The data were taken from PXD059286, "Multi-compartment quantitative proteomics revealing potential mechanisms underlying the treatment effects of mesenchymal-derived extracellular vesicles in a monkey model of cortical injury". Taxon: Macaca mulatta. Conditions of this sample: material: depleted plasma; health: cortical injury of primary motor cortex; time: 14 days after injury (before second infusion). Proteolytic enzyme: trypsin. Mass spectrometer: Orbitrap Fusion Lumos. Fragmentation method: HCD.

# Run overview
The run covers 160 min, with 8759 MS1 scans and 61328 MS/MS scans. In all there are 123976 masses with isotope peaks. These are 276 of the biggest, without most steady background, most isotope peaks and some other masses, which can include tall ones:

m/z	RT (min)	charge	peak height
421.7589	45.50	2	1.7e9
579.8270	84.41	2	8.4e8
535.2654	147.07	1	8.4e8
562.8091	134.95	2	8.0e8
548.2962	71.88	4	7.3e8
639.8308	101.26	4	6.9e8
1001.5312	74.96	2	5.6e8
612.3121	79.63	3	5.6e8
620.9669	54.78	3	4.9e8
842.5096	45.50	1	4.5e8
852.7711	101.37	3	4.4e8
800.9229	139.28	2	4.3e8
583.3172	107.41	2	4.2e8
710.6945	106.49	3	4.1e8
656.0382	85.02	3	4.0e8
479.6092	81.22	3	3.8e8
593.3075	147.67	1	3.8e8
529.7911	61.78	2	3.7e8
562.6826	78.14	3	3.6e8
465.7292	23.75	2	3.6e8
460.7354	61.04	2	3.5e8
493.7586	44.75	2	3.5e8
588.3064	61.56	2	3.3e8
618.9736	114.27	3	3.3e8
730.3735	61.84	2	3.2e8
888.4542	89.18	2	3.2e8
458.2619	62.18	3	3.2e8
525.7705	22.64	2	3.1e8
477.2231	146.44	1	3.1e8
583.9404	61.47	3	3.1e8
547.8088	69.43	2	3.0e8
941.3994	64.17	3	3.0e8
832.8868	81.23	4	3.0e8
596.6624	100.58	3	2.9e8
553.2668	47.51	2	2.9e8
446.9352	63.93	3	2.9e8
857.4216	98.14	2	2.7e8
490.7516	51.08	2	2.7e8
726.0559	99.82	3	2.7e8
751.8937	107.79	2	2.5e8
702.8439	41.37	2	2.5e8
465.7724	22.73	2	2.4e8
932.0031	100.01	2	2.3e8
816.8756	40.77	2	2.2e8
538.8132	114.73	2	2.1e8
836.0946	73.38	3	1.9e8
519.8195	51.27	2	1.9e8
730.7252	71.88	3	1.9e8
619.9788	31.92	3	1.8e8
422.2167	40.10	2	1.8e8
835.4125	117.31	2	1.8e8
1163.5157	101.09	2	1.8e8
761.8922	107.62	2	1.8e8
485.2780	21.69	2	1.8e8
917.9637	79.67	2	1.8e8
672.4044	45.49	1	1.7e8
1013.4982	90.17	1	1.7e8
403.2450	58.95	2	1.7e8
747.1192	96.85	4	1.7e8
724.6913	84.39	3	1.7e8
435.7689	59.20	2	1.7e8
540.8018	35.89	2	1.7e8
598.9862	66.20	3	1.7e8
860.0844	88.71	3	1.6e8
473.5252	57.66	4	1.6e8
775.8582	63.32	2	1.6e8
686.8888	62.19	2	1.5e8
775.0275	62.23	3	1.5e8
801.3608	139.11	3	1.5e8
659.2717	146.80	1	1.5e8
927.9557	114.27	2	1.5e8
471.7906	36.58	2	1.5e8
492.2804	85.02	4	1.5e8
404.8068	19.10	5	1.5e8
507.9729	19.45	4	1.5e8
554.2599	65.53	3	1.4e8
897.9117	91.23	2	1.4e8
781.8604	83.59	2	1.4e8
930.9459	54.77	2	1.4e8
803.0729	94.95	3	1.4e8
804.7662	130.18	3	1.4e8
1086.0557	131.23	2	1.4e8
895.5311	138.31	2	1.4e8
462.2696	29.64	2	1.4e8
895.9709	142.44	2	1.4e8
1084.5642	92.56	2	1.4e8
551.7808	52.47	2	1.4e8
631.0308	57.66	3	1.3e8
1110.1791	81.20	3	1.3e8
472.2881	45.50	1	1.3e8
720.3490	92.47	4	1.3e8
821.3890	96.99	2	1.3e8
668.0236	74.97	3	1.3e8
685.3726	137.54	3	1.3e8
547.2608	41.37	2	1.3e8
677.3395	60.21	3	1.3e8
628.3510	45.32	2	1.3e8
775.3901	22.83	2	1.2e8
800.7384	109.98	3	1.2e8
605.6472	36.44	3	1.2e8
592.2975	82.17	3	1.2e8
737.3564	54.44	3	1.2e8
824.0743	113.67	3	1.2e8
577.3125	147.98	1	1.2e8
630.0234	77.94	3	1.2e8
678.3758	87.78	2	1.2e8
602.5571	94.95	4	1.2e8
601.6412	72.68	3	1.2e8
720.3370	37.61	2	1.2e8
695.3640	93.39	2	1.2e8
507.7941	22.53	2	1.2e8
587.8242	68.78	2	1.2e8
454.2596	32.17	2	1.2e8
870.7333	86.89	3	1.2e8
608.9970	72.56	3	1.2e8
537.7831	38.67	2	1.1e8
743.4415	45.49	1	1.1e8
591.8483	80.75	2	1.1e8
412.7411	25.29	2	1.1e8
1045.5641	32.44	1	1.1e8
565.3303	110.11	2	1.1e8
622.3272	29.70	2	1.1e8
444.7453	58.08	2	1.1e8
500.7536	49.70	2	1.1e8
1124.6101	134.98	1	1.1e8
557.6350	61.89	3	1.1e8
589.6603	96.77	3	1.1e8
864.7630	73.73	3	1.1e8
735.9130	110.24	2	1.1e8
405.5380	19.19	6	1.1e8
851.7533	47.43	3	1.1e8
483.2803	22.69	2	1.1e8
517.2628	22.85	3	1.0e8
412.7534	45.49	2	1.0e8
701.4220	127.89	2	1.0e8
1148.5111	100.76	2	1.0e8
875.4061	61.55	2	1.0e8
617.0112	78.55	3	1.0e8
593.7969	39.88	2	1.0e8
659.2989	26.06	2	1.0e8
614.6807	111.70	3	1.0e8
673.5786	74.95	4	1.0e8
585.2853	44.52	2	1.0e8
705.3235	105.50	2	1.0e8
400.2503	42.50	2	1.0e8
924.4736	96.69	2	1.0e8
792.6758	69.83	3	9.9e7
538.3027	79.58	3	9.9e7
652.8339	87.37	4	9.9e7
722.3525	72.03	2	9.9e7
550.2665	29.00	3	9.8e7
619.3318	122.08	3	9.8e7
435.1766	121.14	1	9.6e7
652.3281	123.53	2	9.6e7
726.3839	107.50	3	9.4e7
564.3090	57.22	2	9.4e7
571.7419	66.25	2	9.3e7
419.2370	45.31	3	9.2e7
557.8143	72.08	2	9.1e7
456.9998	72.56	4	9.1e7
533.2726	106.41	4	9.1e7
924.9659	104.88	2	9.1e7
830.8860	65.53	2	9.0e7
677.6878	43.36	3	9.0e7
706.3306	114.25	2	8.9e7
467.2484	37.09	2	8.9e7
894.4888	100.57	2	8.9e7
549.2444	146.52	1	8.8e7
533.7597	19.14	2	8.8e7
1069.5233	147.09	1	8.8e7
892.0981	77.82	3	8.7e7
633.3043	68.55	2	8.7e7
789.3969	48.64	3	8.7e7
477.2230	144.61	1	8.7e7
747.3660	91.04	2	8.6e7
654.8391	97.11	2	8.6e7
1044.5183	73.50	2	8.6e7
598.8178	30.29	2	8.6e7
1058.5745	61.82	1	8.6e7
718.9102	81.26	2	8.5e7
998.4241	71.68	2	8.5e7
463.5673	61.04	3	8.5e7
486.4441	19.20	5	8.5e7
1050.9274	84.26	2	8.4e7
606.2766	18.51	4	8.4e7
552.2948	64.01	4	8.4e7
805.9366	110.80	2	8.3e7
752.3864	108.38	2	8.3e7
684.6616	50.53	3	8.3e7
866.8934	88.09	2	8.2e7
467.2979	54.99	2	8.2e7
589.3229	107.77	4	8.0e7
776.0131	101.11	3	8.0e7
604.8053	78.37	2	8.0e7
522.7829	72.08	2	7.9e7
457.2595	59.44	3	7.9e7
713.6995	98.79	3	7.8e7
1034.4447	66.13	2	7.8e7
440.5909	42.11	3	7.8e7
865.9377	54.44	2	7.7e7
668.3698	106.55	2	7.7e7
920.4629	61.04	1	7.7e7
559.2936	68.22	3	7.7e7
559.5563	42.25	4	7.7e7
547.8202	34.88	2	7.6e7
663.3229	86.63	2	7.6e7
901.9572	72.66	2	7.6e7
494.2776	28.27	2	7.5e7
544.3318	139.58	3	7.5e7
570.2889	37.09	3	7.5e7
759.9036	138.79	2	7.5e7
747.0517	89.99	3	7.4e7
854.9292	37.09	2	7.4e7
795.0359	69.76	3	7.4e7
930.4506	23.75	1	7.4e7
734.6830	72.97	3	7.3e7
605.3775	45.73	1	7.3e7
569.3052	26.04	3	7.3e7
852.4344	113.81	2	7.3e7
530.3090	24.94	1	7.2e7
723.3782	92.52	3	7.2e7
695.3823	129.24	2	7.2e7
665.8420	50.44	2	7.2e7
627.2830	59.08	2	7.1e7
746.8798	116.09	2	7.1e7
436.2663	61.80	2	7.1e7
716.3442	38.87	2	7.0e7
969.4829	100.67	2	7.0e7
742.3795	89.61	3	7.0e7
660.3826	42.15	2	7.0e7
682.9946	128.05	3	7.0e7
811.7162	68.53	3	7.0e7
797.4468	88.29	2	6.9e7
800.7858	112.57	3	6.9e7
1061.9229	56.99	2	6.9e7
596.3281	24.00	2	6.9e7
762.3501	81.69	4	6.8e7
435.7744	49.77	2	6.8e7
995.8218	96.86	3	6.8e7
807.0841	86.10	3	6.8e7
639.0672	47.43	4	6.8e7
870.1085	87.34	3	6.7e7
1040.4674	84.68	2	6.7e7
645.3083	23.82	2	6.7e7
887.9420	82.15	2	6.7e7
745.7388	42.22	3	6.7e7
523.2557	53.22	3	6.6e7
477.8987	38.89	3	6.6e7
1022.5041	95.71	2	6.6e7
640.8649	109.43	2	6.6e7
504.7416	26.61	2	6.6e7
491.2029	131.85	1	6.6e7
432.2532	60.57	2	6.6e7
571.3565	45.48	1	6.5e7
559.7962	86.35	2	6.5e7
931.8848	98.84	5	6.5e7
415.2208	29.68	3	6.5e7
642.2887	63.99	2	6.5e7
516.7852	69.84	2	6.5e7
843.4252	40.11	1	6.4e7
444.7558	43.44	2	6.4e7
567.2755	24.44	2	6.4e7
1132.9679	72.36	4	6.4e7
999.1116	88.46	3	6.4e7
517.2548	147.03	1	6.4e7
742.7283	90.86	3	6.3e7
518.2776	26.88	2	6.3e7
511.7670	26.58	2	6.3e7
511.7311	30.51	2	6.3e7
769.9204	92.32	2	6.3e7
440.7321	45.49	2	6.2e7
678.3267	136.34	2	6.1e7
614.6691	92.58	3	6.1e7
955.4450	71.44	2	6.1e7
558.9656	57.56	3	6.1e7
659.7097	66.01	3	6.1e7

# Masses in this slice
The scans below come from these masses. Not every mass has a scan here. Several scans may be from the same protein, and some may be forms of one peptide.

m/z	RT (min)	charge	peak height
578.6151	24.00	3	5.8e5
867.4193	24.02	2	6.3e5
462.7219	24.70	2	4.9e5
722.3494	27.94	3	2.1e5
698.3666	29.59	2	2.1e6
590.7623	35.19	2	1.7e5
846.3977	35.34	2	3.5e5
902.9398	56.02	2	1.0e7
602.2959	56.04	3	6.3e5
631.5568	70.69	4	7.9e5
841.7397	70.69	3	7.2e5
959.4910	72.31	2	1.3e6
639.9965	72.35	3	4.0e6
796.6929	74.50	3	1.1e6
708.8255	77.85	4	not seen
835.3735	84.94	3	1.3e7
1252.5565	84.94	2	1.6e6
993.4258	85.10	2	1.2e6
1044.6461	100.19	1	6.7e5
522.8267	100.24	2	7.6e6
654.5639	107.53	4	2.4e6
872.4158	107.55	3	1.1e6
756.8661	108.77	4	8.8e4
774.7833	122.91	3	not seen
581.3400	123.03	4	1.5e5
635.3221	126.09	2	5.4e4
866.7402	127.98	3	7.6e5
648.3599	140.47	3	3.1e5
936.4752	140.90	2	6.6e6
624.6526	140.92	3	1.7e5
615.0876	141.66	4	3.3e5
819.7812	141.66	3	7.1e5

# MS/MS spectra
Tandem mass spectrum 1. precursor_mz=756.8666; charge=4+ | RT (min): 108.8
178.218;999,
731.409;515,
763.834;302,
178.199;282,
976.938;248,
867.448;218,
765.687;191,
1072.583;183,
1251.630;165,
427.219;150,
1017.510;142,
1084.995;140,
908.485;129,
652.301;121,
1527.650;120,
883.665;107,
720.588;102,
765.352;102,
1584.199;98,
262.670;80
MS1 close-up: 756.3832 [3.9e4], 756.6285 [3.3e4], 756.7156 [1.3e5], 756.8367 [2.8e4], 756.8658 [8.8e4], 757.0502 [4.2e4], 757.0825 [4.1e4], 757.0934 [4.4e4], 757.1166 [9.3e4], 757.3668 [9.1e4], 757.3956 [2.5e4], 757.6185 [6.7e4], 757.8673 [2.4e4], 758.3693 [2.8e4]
Peak annotations: y_12++ (763.834), y_16++ (976.938), y_19+++ (765.352), b_7 (731.409), b_10 (1072.583), b_9-NH3 (908.485), int. PTLD (427.219), y_19+++ M+1 (765.687)
Call: KADVGFLPPFPTLDPEEKC(cam)QSYESNR 60%; or another sequence or form 40%

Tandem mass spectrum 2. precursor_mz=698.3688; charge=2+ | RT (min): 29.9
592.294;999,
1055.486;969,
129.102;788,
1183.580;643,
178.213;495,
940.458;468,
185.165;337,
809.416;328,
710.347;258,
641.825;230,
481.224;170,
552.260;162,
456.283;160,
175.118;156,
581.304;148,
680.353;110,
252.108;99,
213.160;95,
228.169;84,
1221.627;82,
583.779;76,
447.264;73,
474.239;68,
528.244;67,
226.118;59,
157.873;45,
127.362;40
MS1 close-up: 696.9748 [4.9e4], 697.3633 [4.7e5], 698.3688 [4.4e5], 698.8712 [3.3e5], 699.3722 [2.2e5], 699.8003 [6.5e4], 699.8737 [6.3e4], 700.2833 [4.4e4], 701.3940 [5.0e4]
Peak annotations: y_1 (175.118), y_4 (581.304), y_5 (710.347), y_6 (809.416), y_7 (940.458), y_8 (1055.486), y_8++ (528.244), y_9 (1183.580), y_9++ (592.294), y_10++ (641.825), b_2 (213.160), b_4 (456.283), b_10 (1221.627), y_9-NH3++ (583.779), a_2 (185.165), int. VK (228.169), int. VKDM (474.239)
Call: LVKDMVEYKDR 99%

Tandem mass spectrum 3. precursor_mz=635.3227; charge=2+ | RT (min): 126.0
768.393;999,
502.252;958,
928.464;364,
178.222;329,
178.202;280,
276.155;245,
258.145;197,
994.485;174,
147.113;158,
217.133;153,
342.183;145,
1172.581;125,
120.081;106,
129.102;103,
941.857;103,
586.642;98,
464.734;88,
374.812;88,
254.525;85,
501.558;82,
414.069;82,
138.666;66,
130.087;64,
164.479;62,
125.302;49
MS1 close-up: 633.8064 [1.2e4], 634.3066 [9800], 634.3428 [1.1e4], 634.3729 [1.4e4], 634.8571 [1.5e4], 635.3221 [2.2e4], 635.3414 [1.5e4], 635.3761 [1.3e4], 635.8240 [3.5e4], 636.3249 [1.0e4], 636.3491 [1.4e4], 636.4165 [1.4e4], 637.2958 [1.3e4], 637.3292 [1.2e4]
Peak annotations: y_1 (147.113), y_2 (276.155), y_4 (502.252), y_8 (928.464), y_8++ (464.734), y_10 (1172.581), b_3 (342.183), b_7 (768.393), b_9 (994.485), y_1-H2O (129.102), y_1-NH3 (130.087), y_2-H2O (258.145), imm(F) (120.081)
Call: PPFPTLDPEEK 99%

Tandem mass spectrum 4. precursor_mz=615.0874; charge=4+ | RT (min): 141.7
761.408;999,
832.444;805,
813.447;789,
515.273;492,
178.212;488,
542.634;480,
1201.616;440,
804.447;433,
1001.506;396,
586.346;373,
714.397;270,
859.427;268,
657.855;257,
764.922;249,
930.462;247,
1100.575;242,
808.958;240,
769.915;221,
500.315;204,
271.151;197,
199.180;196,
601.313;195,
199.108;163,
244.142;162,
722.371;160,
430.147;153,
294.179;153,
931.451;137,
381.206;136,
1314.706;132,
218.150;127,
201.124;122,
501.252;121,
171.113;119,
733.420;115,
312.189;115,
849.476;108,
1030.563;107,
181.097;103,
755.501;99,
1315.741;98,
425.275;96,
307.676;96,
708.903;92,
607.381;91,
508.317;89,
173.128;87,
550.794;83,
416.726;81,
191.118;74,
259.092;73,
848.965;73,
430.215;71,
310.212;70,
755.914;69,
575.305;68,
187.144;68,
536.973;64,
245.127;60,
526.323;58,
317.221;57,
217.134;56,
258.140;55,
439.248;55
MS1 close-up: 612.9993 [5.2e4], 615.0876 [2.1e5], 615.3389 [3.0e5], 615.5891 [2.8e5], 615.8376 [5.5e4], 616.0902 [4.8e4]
Peak annotations: y_2 (218.150), y_3 (317.221), y_5 (575.305), y_6 (722.371), y_7 (859.427), y_7++ (430.215), y_8 (930.462), y_9 (1001.506), y_9++ (501.252), y_10 (1100.575), y_10++ (550.794), y_11 (1201.616), y_11++ (601.313), y_12 (1314.706), y_12++ (657.855), y_13++ (714.397), y_14++ (764.922), y_15++ (813.447), y_15+++ (542.634), y_16++ (848.965), b_2 (271.151), b_4 (515.273), b_4++ (258.140), b_5++ (307.676), b_6 (761.408), b_6++ (381.206), b_7 (832.444), b_7++ (416.726), y_2-NH3 (201.124), y_15-H2O++ (804.447), int. VA (171.113), int. PT-H2O (181.097), int. PT (199.108), int. PF-CO (217.134), int. PF (245.127), int. EE (259.092), int. PTL-H2O (294.179), int. PTL (312.189), int. PTLL (425.275), int. PTLLT (526.323)
Call: RNPFVFAPTLLTVAAHFEEVAK 99%

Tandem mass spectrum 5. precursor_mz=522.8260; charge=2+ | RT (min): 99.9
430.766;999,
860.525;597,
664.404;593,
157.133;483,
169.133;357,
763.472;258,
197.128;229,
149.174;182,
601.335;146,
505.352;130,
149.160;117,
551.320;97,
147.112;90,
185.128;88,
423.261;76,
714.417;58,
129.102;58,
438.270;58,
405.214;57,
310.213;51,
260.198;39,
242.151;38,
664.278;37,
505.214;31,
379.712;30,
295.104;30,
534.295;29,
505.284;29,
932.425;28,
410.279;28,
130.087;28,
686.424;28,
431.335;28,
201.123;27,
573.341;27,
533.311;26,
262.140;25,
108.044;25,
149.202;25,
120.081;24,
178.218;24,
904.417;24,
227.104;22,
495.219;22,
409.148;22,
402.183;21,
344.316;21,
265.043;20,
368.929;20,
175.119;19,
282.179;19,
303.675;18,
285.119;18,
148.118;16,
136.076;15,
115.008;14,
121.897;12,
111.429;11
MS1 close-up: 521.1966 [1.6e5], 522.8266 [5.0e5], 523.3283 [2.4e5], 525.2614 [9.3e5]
Peak annotations: y_1 (147.112), y_2 (260.198), y_3 (423.261), y_4 (551.320), y_5 (664.404), y_6 (763.472), y_7 (860.525), y_7++ (430.766), b_2 (185.128), b_3 (282.179), y_1-H2O (129.102), y_1-NH3 (130.087), y_4-H2O (533.311), y_4-NH3 (534.295), a_2 (157.133), int. PV-CO (169.133), int. PV (197.128), int. IQ (242.151), int. IPV (310.213), int. IQY (405.214), int. PVIQ (438.270), int. PVIQY (601.335), int. PVIQYL (714.417), imm(Y) (136.076), y_1 M+1 (148.118)
Call: AIPVIQYLK 99%

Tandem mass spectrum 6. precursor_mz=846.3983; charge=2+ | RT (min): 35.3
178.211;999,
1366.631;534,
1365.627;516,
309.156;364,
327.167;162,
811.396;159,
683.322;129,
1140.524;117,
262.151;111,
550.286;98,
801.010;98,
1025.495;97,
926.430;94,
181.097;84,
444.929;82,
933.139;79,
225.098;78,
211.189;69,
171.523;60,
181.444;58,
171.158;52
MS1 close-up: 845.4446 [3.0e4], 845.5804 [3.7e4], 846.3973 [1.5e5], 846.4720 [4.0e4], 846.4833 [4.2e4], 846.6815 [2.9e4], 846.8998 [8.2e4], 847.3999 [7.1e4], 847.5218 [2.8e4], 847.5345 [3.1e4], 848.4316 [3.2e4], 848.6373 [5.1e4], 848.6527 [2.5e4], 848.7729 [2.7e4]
Peak annotations: y_5 (550.286), y_7 (811.396), y_8 (926.430), y_9 (1025.495), y_10 (1140.524), y_12 (1365.627), y_12++ (683.322), b_3 (327.167), b_2-H2O (181.097), b_3-H2O (309.156), y_12 M+1 (1366.631)
Call: PTQPQDVDNFSSTQK 90%

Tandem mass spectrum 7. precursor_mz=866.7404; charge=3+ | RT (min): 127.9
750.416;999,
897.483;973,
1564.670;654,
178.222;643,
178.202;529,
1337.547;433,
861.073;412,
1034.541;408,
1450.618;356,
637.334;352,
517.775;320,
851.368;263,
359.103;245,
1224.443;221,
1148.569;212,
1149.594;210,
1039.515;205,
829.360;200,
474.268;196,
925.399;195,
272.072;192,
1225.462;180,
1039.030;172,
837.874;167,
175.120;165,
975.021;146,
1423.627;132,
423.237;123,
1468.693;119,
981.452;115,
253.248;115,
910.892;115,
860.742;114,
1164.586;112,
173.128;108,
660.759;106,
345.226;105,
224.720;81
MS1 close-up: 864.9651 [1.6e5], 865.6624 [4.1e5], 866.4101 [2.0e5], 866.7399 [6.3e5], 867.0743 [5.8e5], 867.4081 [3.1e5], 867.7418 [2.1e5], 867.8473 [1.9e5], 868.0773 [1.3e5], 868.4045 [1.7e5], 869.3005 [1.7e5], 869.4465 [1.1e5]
Peak annotations: y_1 (175.120), y_3 (345.226), y_4 (474.268), y_5 (637.334), y_6 (750.416), y_7 (897.483), y_8 (1034.541), y_8++ (517.775), y_17++ (1039.030), b_2 (272.072), b_3 (359.103), b_11 (1337.547), b_12 (1450.618), b_13 (1564.670), b_14++ (851.368), b_16++ (981.452), b_11-NH3++ (660.759), precursor-H2O+++ (860.742), precursor-NH3+++ (861.073)
Call: C(cam)Q(-nh3)SYESNRESLLNHFLYEVAR 75%; or another sequence or form 25%

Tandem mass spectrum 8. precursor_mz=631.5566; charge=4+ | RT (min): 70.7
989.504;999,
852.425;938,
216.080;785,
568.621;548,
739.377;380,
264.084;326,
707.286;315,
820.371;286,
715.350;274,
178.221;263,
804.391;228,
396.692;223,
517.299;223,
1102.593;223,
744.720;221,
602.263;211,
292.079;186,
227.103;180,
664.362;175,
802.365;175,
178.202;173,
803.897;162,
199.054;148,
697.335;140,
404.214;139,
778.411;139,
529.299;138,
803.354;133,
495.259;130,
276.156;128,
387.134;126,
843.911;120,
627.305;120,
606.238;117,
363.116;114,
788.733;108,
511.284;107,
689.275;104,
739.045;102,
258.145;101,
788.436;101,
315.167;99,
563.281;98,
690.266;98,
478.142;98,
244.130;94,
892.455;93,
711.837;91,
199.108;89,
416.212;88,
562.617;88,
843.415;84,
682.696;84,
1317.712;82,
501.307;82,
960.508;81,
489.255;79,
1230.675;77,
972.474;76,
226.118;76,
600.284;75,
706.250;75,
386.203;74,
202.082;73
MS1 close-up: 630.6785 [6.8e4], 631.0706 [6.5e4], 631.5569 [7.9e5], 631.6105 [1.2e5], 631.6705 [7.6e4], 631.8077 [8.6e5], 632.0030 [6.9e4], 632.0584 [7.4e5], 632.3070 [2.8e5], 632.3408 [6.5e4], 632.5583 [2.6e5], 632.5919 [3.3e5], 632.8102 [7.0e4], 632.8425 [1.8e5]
Peak annotations: y_2 (276.156), y_3 (404.214), y_4 (517.299), y_5 (664.362), y_6 (778.411), y_7 (892.455), y_8 (989.504), y_8++ (495.259), y_9 (1102.593), y_10 (1230.675), y_11 (1317.712), y_12++ (739.377), y_13++ (803.897), y_14++ (852.425), y_14+++ (568.621), y_17+++ (682.696), y_19+++ (744.720), b_2 (292.079), b_3 (363.116), b_4 (478.142), b_5 (606.238), b_6 (707.286), b_7 (820.371), y_2-H2O (258.145), y_3-H2O (386.203), y_8-NH3 (972.474), y_14-H2O++ (843.415), y_14-NH3++ (843.911), b_6-H2O (689.275), b_6-NH3 (690.266), b_7-H2O (802.365), a_2 (264.084), precursor-NH3++++ (627.305), int. PE-CO (199.108), int. PE (227.103), int. DK (244.130), int. ADK (315.167), int. PEC(cam) (387.134), int. ADKT (416.212), int. PEC(cam)SK (602.263), int. PEC(cam)SKL (715.350), y_13++ M+1 (804.391)
Call: C(cam)MADKTLPEC(cam)SKLPNNFLQEK 99%

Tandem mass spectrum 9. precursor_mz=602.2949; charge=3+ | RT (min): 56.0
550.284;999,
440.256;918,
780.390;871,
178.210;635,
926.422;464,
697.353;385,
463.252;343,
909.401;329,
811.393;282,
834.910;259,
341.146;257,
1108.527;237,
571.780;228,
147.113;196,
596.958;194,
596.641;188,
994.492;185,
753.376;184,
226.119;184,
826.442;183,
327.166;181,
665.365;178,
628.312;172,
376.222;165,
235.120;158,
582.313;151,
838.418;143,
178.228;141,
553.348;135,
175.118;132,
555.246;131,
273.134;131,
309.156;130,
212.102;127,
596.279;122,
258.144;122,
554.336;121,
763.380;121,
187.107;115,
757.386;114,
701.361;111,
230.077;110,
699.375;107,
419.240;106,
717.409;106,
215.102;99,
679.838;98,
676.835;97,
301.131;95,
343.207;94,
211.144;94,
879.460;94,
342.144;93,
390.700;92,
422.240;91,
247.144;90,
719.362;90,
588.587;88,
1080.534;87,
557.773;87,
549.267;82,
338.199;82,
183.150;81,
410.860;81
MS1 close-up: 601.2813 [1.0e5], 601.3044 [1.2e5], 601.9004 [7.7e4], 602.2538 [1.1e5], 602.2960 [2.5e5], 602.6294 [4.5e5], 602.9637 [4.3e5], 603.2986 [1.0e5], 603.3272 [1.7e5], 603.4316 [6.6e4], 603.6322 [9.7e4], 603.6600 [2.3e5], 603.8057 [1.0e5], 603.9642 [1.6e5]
Relative to scan 6, the neutral mass is about 113.08 Da heavier. Shared peaks include scan 6's y_5, y_7 and y_8. Moved by the same mass: that scan's b_3 to 440.256 (b_4 here).
Peak annotations: y_1 (147.113), y_3 (376.222), y_4 (463.252), y_5 (550.284), y_6 (697.353), y_7 (811.393), y_8 (926.422), b_2 (211.144), b_4 (440.256), b_6 (665.365), b_7 (780.390), b_8 (879.460), b_9 (994.492), b_10 (1108.527), y_2-NH3 (258.144), y_8-NH3 (909.401), b_4-H2O (422.240), a_2 (183.150), a_10 (1080.534), int. DV-CO (187.107), int. DV (215.102), int. QP (226.119), int. DN (230.077), int. PTQ-H2O (309.156), int. PTQ (327.166), int. PQD (341.146), int. PQDVD (555.246)
Call: LPTQPQDVDNFSSTQK 98%

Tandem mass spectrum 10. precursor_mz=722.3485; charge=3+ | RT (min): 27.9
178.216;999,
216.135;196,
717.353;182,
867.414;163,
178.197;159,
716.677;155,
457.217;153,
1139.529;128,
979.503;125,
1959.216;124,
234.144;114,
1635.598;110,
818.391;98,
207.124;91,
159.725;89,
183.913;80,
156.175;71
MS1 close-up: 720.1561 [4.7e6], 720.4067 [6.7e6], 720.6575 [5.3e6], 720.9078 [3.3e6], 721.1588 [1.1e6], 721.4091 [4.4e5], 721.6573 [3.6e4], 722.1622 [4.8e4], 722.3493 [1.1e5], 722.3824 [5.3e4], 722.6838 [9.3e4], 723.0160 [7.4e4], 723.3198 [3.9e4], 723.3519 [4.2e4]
Peak annotations: y_2 (234.144), y_9 (979.503), y_10 (1139.529), y_15++ (867.414), b_8++ (457.217), y_2-H2O (216.135), precursor-NH3+++ (716.677)
Call: DTSKVMNHIC(cam)SKQDSISSK 90%

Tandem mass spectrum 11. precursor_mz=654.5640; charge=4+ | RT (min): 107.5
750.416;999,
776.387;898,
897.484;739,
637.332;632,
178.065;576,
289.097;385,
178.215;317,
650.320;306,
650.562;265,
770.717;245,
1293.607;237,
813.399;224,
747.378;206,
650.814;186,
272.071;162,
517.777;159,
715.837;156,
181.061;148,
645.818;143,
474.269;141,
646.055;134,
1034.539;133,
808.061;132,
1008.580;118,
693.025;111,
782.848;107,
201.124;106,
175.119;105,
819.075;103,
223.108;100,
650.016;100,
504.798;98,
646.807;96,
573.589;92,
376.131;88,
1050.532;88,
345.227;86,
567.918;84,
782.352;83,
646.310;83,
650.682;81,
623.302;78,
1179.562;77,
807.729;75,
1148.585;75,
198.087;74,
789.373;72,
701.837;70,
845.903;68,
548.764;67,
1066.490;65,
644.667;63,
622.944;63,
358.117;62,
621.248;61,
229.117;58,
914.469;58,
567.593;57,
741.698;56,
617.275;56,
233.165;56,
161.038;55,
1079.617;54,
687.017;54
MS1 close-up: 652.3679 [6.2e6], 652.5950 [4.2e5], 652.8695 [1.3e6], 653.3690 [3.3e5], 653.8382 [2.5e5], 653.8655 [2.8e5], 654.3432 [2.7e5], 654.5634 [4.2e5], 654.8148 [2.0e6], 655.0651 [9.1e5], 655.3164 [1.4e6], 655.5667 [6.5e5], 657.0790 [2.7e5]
Peak annotations: y_1 (175.119), y_3 (345.227), y_4 (474.269), y_5 (637.332), y_6 (750.416), y_7 (897.484), y_8 (1034.539), y_8++ (517.777), y_9 (1148.585), y_17+++ (693.025), y_18+++ (747.378), y_19+++ (776.387), y_20+++ (819.075), b_2 (289.097), b_3 (376.131), b_10++ (621.248), b_14+++ (573.589), b_2-NH3 (272.071), b_3-H2O (358.117), b_13-H2O++ (782.352), b_13-NH3++ (782.848), int. SL (201.124), int. EV (229.117)
Call: C(cam)QSYESNRESLLNHFLYEVAR 99%

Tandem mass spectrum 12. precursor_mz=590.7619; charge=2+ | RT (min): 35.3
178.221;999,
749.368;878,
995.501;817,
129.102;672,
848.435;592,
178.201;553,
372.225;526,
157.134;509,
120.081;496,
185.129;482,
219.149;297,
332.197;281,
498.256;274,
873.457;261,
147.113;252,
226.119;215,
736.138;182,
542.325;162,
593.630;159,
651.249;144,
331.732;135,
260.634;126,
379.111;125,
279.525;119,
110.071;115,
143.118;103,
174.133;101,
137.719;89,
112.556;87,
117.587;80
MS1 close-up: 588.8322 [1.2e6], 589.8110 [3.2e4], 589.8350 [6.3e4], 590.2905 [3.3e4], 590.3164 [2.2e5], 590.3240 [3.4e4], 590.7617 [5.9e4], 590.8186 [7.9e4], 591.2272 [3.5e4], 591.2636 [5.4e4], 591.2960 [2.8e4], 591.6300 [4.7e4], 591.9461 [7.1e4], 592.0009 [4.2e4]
Peak annotations: y_1 (147.113), y_3 (372.225), y_5 (542.325), y_8 (873.457), b_3 (379.111), y_1-H2O (129.102)
Call: M(ox)C(cam)AMEGLPQK 90%

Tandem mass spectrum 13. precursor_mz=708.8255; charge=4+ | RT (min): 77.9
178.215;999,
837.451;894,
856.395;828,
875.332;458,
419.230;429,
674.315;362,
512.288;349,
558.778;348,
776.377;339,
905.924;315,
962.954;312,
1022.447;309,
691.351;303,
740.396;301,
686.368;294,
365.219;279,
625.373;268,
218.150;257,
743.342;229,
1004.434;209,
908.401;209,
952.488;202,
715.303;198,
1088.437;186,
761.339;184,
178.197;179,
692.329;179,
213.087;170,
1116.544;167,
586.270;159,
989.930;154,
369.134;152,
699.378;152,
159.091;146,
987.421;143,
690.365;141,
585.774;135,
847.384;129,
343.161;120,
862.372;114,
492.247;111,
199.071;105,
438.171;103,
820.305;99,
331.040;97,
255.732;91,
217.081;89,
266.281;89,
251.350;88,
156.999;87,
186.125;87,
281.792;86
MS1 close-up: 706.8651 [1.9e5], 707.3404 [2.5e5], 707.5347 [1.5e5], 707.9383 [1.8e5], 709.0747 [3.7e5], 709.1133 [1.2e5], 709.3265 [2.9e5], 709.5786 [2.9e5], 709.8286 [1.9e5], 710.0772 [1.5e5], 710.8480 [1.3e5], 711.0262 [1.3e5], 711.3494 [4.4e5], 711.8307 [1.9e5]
Peak annotations: y_2 (218.150), y_3 (365.219), y_4 (512.288), y_5 (625.373), y_6 (740.396), y_7 (837.451), y_7++ (419.230), y_8 (952.488), y_13++ (776.377), y_14++ (856.395), y_15++ (905.924), y_16++ (962.954), b_6 (692.329), b_8 (908.401), b_9 (1022.447), y_14-H2O++ (847.384), b_6-H2O (674.315), b_9-H2O (1004.434), int. TD-H2O (199.071), int. DP (213.087), int. TD (217.081), int. ENV (343.161), int. KFTD (492.247), int. PDIFFA (691.351)
Call: EAKFTDSENVC(cam)QERDADPDIFFAK 99%

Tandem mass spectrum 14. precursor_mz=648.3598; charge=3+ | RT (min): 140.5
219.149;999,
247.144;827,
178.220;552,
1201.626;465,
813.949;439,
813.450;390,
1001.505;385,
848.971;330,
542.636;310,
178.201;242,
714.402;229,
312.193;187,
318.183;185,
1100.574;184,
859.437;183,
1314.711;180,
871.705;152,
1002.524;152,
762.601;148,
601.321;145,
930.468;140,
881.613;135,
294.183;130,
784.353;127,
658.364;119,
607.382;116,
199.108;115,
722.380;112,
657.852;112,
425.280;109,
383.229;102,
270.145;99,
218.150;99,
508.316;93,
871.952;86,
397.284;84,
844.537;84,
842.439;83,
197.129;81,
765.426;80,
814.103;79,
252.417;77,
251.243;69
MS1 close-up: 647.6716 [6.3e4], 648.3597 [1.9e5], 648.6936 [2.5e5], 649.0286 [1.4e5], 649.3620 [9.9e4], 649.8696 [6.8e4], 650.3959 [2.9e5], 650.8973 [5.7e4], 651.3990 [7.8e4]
Compared with scan 4, the neutral mass is about 514.26 Da lighter. Shared peaks include scan 4's y_11, y_11++, y_12, y_12++, y_13++, y_15++, y_15+++ and y_16++. Moved by the same mass: that scan's b_6 to 247.144 (b_2 here), b_7 to 318.183 (b_3 here).
Peak annotations: y_2 (218.150), y_6 (722.380), y_7 (859.437), y_8 (930.468), y_9 (1001.505), y_10 (1100.574), y_11 (1201.626), y_11++ (601.321), y_12 (1314.711), y_12++ (657.852), y_13++ (714.402), y_15++ (813.450), y_15+++ (542.636), y_16++ (848.971), b_2 (247.144), b_3 (318.183), a_2 (219.149), int. PT (199.108), int. APT (270.145), int. PTL-H2O (294.183), int. PTL (312.193), int. APTL (383.229), int. PTLL (425.280), y_15++ M+1 (813.949)
Call: VFAPTLLTVAAHFEEVAK 99%

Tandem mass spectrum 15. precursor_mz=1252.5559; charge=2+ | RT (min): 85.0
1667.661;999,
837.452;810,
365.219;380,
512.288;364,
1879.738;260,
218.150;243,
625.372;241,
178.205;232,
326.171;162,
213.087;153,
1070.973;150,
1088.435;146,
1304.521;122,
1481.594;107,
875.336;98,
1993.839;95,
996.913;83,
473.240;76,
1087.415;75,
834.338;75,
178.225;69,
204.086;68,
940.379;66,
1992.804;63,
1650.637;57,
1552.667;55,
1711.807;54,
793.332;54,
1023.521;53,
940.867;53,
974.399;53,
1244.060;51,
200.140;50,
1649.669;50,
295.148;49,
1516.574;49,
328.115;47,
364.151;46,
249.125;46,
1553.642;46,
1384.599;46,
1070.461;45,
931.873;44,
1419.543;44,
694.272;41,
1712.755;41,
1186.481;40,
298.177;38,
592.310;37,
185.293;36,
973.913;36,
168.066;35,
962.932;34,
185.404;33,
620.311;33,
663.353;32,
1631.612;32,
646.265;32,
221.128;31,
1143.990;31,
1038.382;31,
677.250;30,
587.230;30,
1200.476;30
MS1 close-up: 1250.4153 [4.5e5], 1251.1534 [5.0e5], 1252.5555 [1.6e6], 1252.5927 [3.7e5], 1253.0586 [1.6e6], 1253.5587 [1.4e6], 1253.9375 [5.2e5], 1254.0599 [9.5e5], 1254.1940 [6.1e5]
Compared with scan 13, this peptide measures about 328.18 Da lighter. Shared peaks include scan 13's y_2, y_3, y_4, y_5, y_7 and y_16++. Moved by the same mass: that scan's b_6 to 364.151 (b_3 here), b_9 to 694.272 (b_6 here).
Peak annotations: y_2 (218.150), y_3 (365.219), y_4 (512.288), y_5 (625.372), y_7 (837.452), y_9 (1023.521), y_14 (1711.807), y_16++ (962.932), y_18++ (1070.973), b_2 (249.125), b_3 (364.151), b_6 (694.272), b_7 (793.332), b_12 (1481.594), b_14 (1667.661), b_14++ (834.338), b_16 (1879.738), b_16++ (940.379), b_17 (1992.804), b_17++ (996.913), b_18++ (1070.461), b_19++ (1143.990), y_2-H2O (200.140), b_6-NH3 (677.250), b_14-H2O (1649.669), b_14-NH3 (1650.637), b_16-NH3++ (931.873), a_2 (221.128), precursor-NH3++ (1244.060), int. DP (213.087), int. PDI (326.171), int. DPD (328.115), int. PDIF (473.240), int. PDIFF (620.311)
Call: FTDSENVC(cam)QERDADPDIFFAK 99%

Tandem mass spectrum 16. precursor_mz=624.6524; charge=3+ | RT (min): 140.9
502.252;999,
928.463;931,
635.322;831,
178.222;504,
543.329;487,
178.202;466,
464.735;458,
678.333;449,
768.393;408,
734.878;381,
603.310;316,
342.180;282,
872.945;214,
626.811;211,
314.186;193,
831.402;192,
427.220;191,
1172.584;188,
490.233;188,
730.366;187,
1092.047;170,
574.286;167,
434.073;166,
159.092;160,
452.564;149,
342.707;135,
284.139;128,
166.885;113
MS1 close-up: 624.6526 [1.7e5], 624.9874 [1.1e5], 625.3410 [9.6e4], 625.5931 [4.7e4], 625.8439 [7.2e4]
Compared with scan 3, the neutral mass is about 602.30 Da heavier. Recurring here: scan 3's y_4, y_8, y_8++ and y_10.
Peak annotations: y_4 (502.252), y_6 (730.366), y_7 (831.402), y_8 (928.463), y_8++ (464.735), y_10 (1172.584), y_11++ (635.322), b_5 (490.233), b_6 (603.310), y_11-NH3++ (626.811), int. PPF (342.180), int. PTLD (427.220)
Call: ADVGFLPPFPTLDPEEK 90%

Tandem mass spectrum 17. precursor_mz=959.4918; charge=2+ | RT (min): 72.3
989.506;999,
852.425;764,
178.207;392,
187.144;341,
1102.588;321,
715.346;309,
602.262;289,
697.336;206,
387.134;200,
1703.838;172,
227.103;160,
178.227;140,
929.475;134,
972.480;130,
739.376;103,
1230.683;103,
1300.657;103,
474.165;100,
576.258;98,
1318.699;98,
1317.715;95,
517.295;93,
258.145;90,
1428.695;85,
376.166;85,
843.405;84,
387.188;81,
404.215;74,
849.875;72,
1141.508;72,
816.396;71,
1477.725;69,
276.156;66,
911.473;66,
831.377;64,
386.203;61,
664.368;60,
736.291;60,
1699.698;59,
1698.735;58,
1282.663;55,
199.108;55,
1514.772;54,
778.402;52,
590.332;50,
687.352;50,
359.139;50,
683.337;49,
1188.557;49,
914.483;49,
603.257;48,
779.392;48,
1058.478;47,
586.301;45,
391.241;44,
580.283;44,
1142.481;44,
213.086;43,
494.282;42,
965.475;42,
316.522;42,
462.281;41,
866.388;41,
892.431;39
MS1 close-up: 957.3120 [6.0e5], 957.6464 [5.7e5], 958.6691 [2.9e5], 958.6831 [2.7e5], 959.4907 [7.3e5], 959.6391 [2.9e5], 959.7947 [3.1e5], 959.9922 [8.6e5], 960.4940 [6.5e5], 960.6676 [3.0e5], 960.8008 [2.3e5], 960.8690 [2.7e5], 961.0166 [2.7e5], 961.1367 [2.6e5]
Compared with scan 8, this peptide measures about 605.23 Da lighter. Recurring here: that scan's y_5, y_6, y_8, y_9, y_10, y_11, y_12++ and y_14++.
Peak annotations: y_2 (276.156), y_3 (404.215), y_4 (517.295), y_5 (664.368), y_6 (778.402), y_8 (989.506), y_9 (1102.588), y_10 (1230.683), y_11 (1317.715), y_12++ (739.376), y_14 (1703.838), y_14++ (852.425), b_7 (816.396), b_8 (929.475), b_13 (1514.772), y_2-H2O (258.145), y_3-H2O (386.203), y_3-NH3 (387.188), y_8-NH3 (972.480), b_8-H2O (911.473), a_2 (187.144), int. PE-CO (199.108), int. PE (227.103), int. C(cam)SK (376.166), int. PEC(cam) (387.134), int. PEC(cam)S (474.165), int. PNNFL (586.301), int. PEC(cam)SK (602.262), int. PEC(cam)SKL (715.346)
Call: TLPEC(cam)SKLPNNFLQEK 99%

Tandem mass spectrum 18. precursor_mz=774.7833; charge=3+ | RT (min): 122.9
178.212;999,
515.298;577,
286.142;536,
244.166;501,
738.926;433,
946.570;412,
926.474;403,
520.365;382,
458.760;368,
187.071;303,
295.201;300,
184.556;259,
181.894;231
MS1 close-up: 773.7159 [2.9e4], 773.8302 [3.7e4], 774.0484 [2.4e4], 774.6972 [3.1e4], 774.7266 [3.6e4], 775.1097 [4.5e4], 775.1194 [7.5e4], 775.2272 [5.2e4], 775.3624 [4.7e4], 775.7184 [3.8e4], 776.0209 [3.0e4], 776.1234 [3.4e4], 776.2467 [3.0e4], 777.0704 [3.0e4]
Peak annotations: y_2 (244.166), y_8 (946.570), b_8++ (458.760), b_9++ (515.298)
Call: FGTKVVHFIYIAVLSQKFPK 60%; or another sequence or form 40%

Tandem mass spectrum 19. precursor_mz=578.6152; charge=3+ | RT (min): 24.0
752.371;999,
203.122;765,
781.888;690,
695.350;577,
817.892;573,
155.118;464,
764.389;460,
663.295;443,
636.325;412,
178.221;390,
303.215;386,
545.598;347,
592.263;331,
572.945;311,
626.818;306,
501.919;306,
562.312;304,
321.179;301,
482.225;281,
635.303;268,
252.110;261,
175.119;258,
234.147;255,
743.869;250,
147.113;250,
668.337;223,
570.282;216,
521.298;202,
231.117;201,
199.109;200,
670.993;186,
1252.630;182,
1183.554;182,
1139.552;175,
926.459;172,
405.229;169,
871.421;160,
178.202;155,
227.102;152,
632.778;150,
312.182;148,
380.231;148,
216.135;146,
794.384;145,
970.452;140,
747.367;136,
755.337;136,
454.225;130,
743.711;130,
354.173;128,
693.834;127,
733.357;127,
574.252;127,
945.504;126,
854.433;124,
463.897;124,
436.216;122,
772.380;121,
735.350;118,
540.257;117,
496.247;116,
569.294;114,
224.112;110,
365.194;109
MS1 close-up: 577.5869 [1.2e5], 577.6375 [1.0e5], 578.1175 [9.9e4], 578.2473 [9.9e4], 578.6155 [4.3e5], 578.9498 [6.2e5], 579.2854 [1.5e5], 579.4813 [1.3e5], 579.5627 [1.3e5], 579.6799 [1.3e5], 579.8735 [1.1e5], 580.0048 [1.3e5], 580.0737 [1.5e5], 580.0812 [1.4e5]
Peak annotations: y_1 (147.113), y_2 (234.147), y_3 (321.179), y_5 (521.298), y_6 (636.325), y_7 (764.389), y_10 (1139.552), y_10++ (570.282), y_11 (1252.630), y_11++ (626.818), y_12++ (695.350), y_13++ (752.371), y_13+++ (501.919), y_14++ (817.892), y_14+++ (545.598), b_2 (231.117), b_4 (482.225), b_6 (755.337), b_14++ (794.384), y_2-H2O (216.135), y_7-NH3 (747.367), y_13-NH3++ (743.869), a_2 (203.122), a_4 (454.225), precursor-NH3+++ (572.945), int. NH (252.110), int. NHI (365.194)
Call: VMNHIC(cam)SKQDSISSK 99%

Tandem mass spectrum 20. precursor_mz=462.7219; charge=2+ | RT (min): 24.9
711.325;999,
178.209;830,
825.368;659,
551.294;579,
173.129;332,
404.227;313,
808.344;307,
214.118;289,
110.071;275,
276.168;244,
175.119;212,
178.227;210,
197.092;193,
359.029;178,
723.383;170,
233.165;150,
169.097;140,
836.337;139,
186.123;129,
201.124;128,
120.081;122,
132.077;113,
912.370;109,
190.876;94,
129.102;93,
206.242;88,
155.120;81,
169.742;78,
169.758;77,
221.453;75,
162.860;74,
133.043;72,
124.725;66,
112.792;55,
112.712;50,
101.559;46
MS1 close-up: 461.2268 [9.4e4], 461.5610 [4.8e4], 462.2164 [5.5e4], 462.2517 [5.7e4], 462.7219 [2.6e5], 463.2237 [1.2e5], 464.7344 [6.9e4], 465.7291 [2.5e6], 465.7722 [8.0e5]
Peak annotations: y_1 (175.119), y_2 (276.168), y_3 (404.227), y_4 (551.294), y_5 (711.325), y_6 (825.368), b_2 (214.118), y_6-NH3 (808.344), b_2-NH3 (197.092), a_2 (186.123), imm(F) (120.081), imm(C(cam)) (133.043)
Call: VNC(cam)FQTR 99%

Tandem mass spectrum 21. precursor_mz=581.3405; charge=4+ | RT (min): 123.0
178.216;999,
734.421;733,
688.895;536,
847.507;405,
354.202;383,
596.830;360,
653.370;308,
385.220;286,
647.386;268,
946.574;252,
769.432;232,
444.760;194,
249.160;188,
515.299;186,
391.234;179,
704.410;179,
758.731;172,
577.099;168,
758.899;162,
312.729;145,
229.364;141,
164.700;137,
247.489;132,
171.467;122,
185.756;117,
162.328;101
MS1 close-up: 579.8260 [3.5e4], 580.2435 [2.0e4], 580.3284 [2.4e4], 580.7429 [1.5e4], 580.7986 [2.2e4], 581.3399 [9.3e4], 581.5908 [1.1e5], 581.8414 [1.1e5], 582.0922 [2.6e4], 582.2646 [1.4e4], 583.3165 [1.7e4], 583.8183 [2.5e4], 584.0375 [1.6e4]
Peak annotations: y_3 (391.234), y_5 (647.386), y_6 (734.421), y_7 (847.507), y_8 (946.574), b_7 (769.432), b_7++ (385.220), b_9++ (515.299), b_10++ (596.830), b_11++ (653.370), b_12++ (688.895)
Call: FGTKVVHFIYIAVLSQKFPK 90%

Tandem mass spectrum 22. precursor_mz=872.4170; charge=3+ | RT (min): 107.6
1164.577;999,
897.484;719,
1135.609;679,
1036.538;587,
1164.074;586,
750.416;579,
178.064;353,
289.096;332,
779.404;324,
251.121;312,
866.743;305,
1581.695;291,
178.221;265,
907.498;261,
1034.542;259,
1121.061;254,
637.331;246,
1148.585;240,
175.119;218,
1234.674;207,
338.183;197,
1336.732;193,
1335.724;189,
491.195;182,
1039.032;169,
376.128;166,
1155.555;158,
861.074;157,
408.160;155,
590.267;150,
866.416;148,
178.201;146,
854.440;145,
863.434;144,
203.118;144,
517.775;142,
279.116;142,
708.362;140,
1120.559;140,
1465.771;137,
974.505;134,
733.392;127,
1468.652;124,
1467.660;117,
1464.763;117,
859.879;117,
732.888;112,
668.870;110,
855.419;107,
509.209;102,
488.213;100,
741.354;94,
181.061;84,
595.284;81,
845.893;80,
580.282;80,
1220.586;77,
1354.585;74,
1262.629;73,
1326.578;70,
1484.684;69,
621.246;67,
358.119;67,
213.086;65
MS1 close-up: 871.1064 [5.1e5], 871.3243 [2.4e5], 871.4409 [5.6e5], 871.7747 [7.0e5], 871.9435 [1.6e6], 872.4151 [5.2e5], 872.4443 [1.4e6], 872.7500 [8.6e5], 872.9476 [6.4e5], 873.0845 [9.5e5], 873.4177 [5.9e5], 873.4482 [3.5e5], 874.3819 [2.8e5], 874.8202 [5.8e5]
The same neutral mass as scan 11, in a different charge state and at about the same time. Shared peaks include that scan's b_10++, y_1, y_5, y_6, y_7, y_8, y_8++ and y_9.
Peak annotations: y_1 (175.119), y_5 (637.331), y_6 (750.416), y_7 (897.484), y_8 (1034.542), y_8++ (517.775), y_9 (1148.585), y_16++ (974.505), y_17++ (1039.032), y_18++ (1120.559), y_19++ (1164.074), b_2 (289.096), b_3 (376.128), b_10++ (621.246), b_12 (1467.660), b_13 (1581.695), b_14++ (859.879), y_6-NH3 (733.392), y_19-NH3++ (1155.555), b_3-H2O (358.119), precursor-H2O+++ (866.416), precursor-NH3+++ (866.743), y_18++ M+1 (1121.061), y_19++ M+1 (1164.577), b_12 M+1 (1468.652)
Call: C(cam)QSYESNRESLLNHFLYEVAR 99%
Likely also present: FMETVVEKALQEYR [z=2] - b_2 (279.116), y_2 (338.183), b_3 (408.160), b_4 (509.209), y_4 (595.284), y_6 (779.404), y_7 (907.498), y_8 (1036.538), y_9 (1135.609), y_10 (1234.674), y_11 (1335.724), y_12 (1464.763)

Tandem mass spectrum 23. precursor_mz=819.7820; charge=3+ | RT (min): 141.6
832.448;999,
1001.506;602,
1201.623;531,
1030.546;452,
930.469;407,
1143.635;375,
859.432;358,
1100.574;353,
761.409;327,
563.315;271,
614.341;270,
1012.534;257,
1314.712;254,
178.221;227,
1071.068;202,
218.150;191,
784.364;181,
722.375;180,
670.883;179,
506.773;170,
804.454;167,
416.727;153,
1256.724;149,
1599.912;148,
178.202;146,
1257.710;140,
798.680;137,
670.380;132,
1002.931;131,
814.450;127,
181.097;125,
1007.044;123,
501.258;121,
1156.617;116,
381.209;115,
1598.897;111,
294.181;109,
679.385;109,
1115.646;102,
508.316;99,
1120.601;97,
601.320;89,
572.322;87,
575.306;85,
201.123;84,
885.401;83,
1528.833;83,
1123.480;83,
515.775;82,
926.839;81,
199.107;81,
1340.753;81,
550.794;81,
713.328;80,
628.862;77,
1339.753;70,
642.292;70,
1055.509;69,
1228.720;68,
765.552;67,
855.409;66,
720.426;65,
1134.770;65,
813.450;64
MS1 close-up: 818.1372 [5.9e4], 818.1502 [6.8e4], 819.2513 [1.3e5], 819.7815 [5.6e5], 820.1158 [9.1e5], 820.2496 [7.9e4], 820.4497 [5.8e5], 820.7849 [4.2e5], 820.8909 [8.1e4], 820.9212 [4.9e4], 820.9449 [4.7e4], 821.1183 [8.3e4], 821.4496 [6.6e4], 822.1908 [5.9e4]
The same neutral mass as scan 4, at another charge and at about the same time. The peaks in common include scan 4's y_9, y_9++, y_10, y_10++, y_11, y_11++, y_12 and y_15++.
Peak annotations: y_2 (218.150), y_5 (575.306), y_6 (722.375), y_7 (859.432), y_8 (930.469), y_9 (1001.506), y_9++ (501.258), y_10 (1100.574), y_10++ (550.794), y_11 (1201.623), y_11++ (601.320), y_12 (1314.712), y_14 (1528.833), y_15++ (813.450), b_5 (614.341), b_6 (761.409), b_6++ (381.209), b_7 (832.448), b_7++ (416.727), b_9 (1030.546), b_9++ (515.775), b_10 (1143.635), b_10++ (572.322), b_11 (1256.724), b_11++ (628.862), b_12++ (679.385), b_15 (1598.897), b_19++ (1071.068), b_20++ (1120.601), y_2-NH3 (201.123), y_15-H2O++ (804.454), b_9-H2O (1012.534), b_9-H2O++ (506.773), b_10-H2O++ (563.315), b_12-H2O (1339.753), b_12-NH3 (1340.753), b_12-H2O++ (670.380), b_12-NH3++ (670.883), a_11 (1228.720), int. PT-H2O (181.097), int. PT (199.107), b_15 M+1 (1599.912)
Call: RNPFVFAPTLLTVAAHFEEVAK 99%

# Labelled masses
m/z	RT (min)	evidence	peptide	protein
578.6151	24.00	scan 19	VMNHIC(cam)SKQDSISSK	Alpha-albumin (G7MT38)
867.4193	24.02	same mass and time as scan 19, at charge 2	VMNHIC(cam)SKQDSISSK	Alpha-albumin (G7MT38)
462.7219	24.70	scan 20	VNC(cam)FQTR	Alpha-albumin (G7MT38)
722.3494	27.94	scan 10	DTSKVMNHIC(cam)SKQDSISSK	Alpha-albumin (G7MT38)
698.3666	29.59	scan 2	LVKDMVEYKDR	Alpha-albumin (G7MT38)
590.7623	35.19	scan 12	M(ox)C(cam)AMEGLPQK	Alpha-albumin (G7MT38)
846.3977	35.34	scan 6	PTQPQDVDNFSSTQK	Alpha-albumin (G7MT38)
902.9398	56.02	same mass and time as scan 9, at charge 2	LPTQPQDVDNFSSTQK	Alpha-albumin (G7MT38)
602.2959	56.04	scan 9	LPTQPQDVDNFSSTQK	Alpha-albumin (G7MT38)
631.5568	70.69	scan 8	C(cam)MADKTLPEC(cam)SKLPNNFLQEK	Alpha-albumin (G7MT38)
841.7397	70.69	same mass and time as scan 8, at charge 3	C(cam)MADKTLPEC(cam)SKLPNNFLQEK	Alpha-albumin (G7MT38)
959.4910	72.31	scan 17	TLPEC(cam)SKLPNNFLQEK	Alpha-albumin (G7MT38)
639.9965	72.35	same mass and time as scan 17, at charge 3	TLPEC(cam)SKLPNNFLQEK	Alpha-albumin (G7MT38)
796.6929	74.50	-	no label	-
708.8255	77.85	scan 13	EAKFTDSENVC(cam)QERDADPDIFFAK	Alpha-albumin (G7MT38)
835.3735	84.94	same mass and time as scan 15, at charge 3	FTDSENVC(cam)QERDADPDIFFAK	Alpha-albumin (G7MT38)
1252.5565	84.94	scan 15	FTDSENVC(cam)QERDADPDIFFAK	Alpha-albumin (G7MT38)
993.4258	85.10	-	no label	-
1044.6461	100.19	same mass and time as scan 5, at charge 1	AIPVIQYLK	Alpha-albumin (G7MT38)
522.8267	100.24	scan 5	AIPVIQYLK	Alpha-albumin (G7MT38)
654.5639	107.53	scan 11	C(cam)QSYESNRESLLNHFLYEVAR	Alpha-albumin (G7MT38)
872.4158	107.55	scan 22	C(cam)QSYESNRESLLNHFLYEVAR	Alpha-albumin (G7MT38)
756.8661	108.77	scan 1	KADVGFLPPFPTLDPEEKC(cam)QSYESNR (uncertain)	Alpha-albumin (G7MT38), if the peptide is right
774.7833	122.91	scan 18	FGTKVVHFIYIAVLSQKFPK (uncertain)	Alpha-albumin (G7MT38), if the peptide is right
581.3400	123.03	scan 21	FGTKVVHFIYIAVLSQKFPK	Alpha-albumin (G7MT38)
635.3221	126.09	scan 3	PPFPTLDPEEK	Alpha-albumin (G7MT38)
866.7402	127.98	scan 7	C(cam)Q(-nh3)SYESNRESLLNHFLYEVAR (uncertain)	Alpha-albumin (G7MT38), if the peptide is right
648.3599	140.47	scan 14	VFAPTLLTVAAHFEEVAK	Alpha-albumin (G7MT38)
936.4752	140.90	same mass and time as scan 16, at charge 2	ADVGFLPPFPTLDPEEK	Alpha-albumin (G7MT38)
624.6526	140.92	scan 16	ADVGFLPPFPTLDPEEK	Alpha-albumin (G7MT38)
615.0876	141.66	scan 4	RNPFVFAPTLLTVAAHFEEVAK	Alpha-albumin (G7MT38)
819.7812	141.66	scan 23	RNPFVFAPTLLTVAAHFEEVAK	Alpha-albumin (G7MT38)

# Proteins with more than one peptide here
- Scans 2, 3, 4, 5, 6, 8, 9, 10, 11, 12, 13, 14, 15, 16, 17, 19, 20, 21, 22 and 23: 18 peptides of Alpha-albumin (EGK_15801, G7MT38). These scans cover residues 19-34, 63-104, 128-187, 196-211, 227-246, 277-295 and 327-350 of its 596 residues. Scans 1, 7 and 18 may belong here too.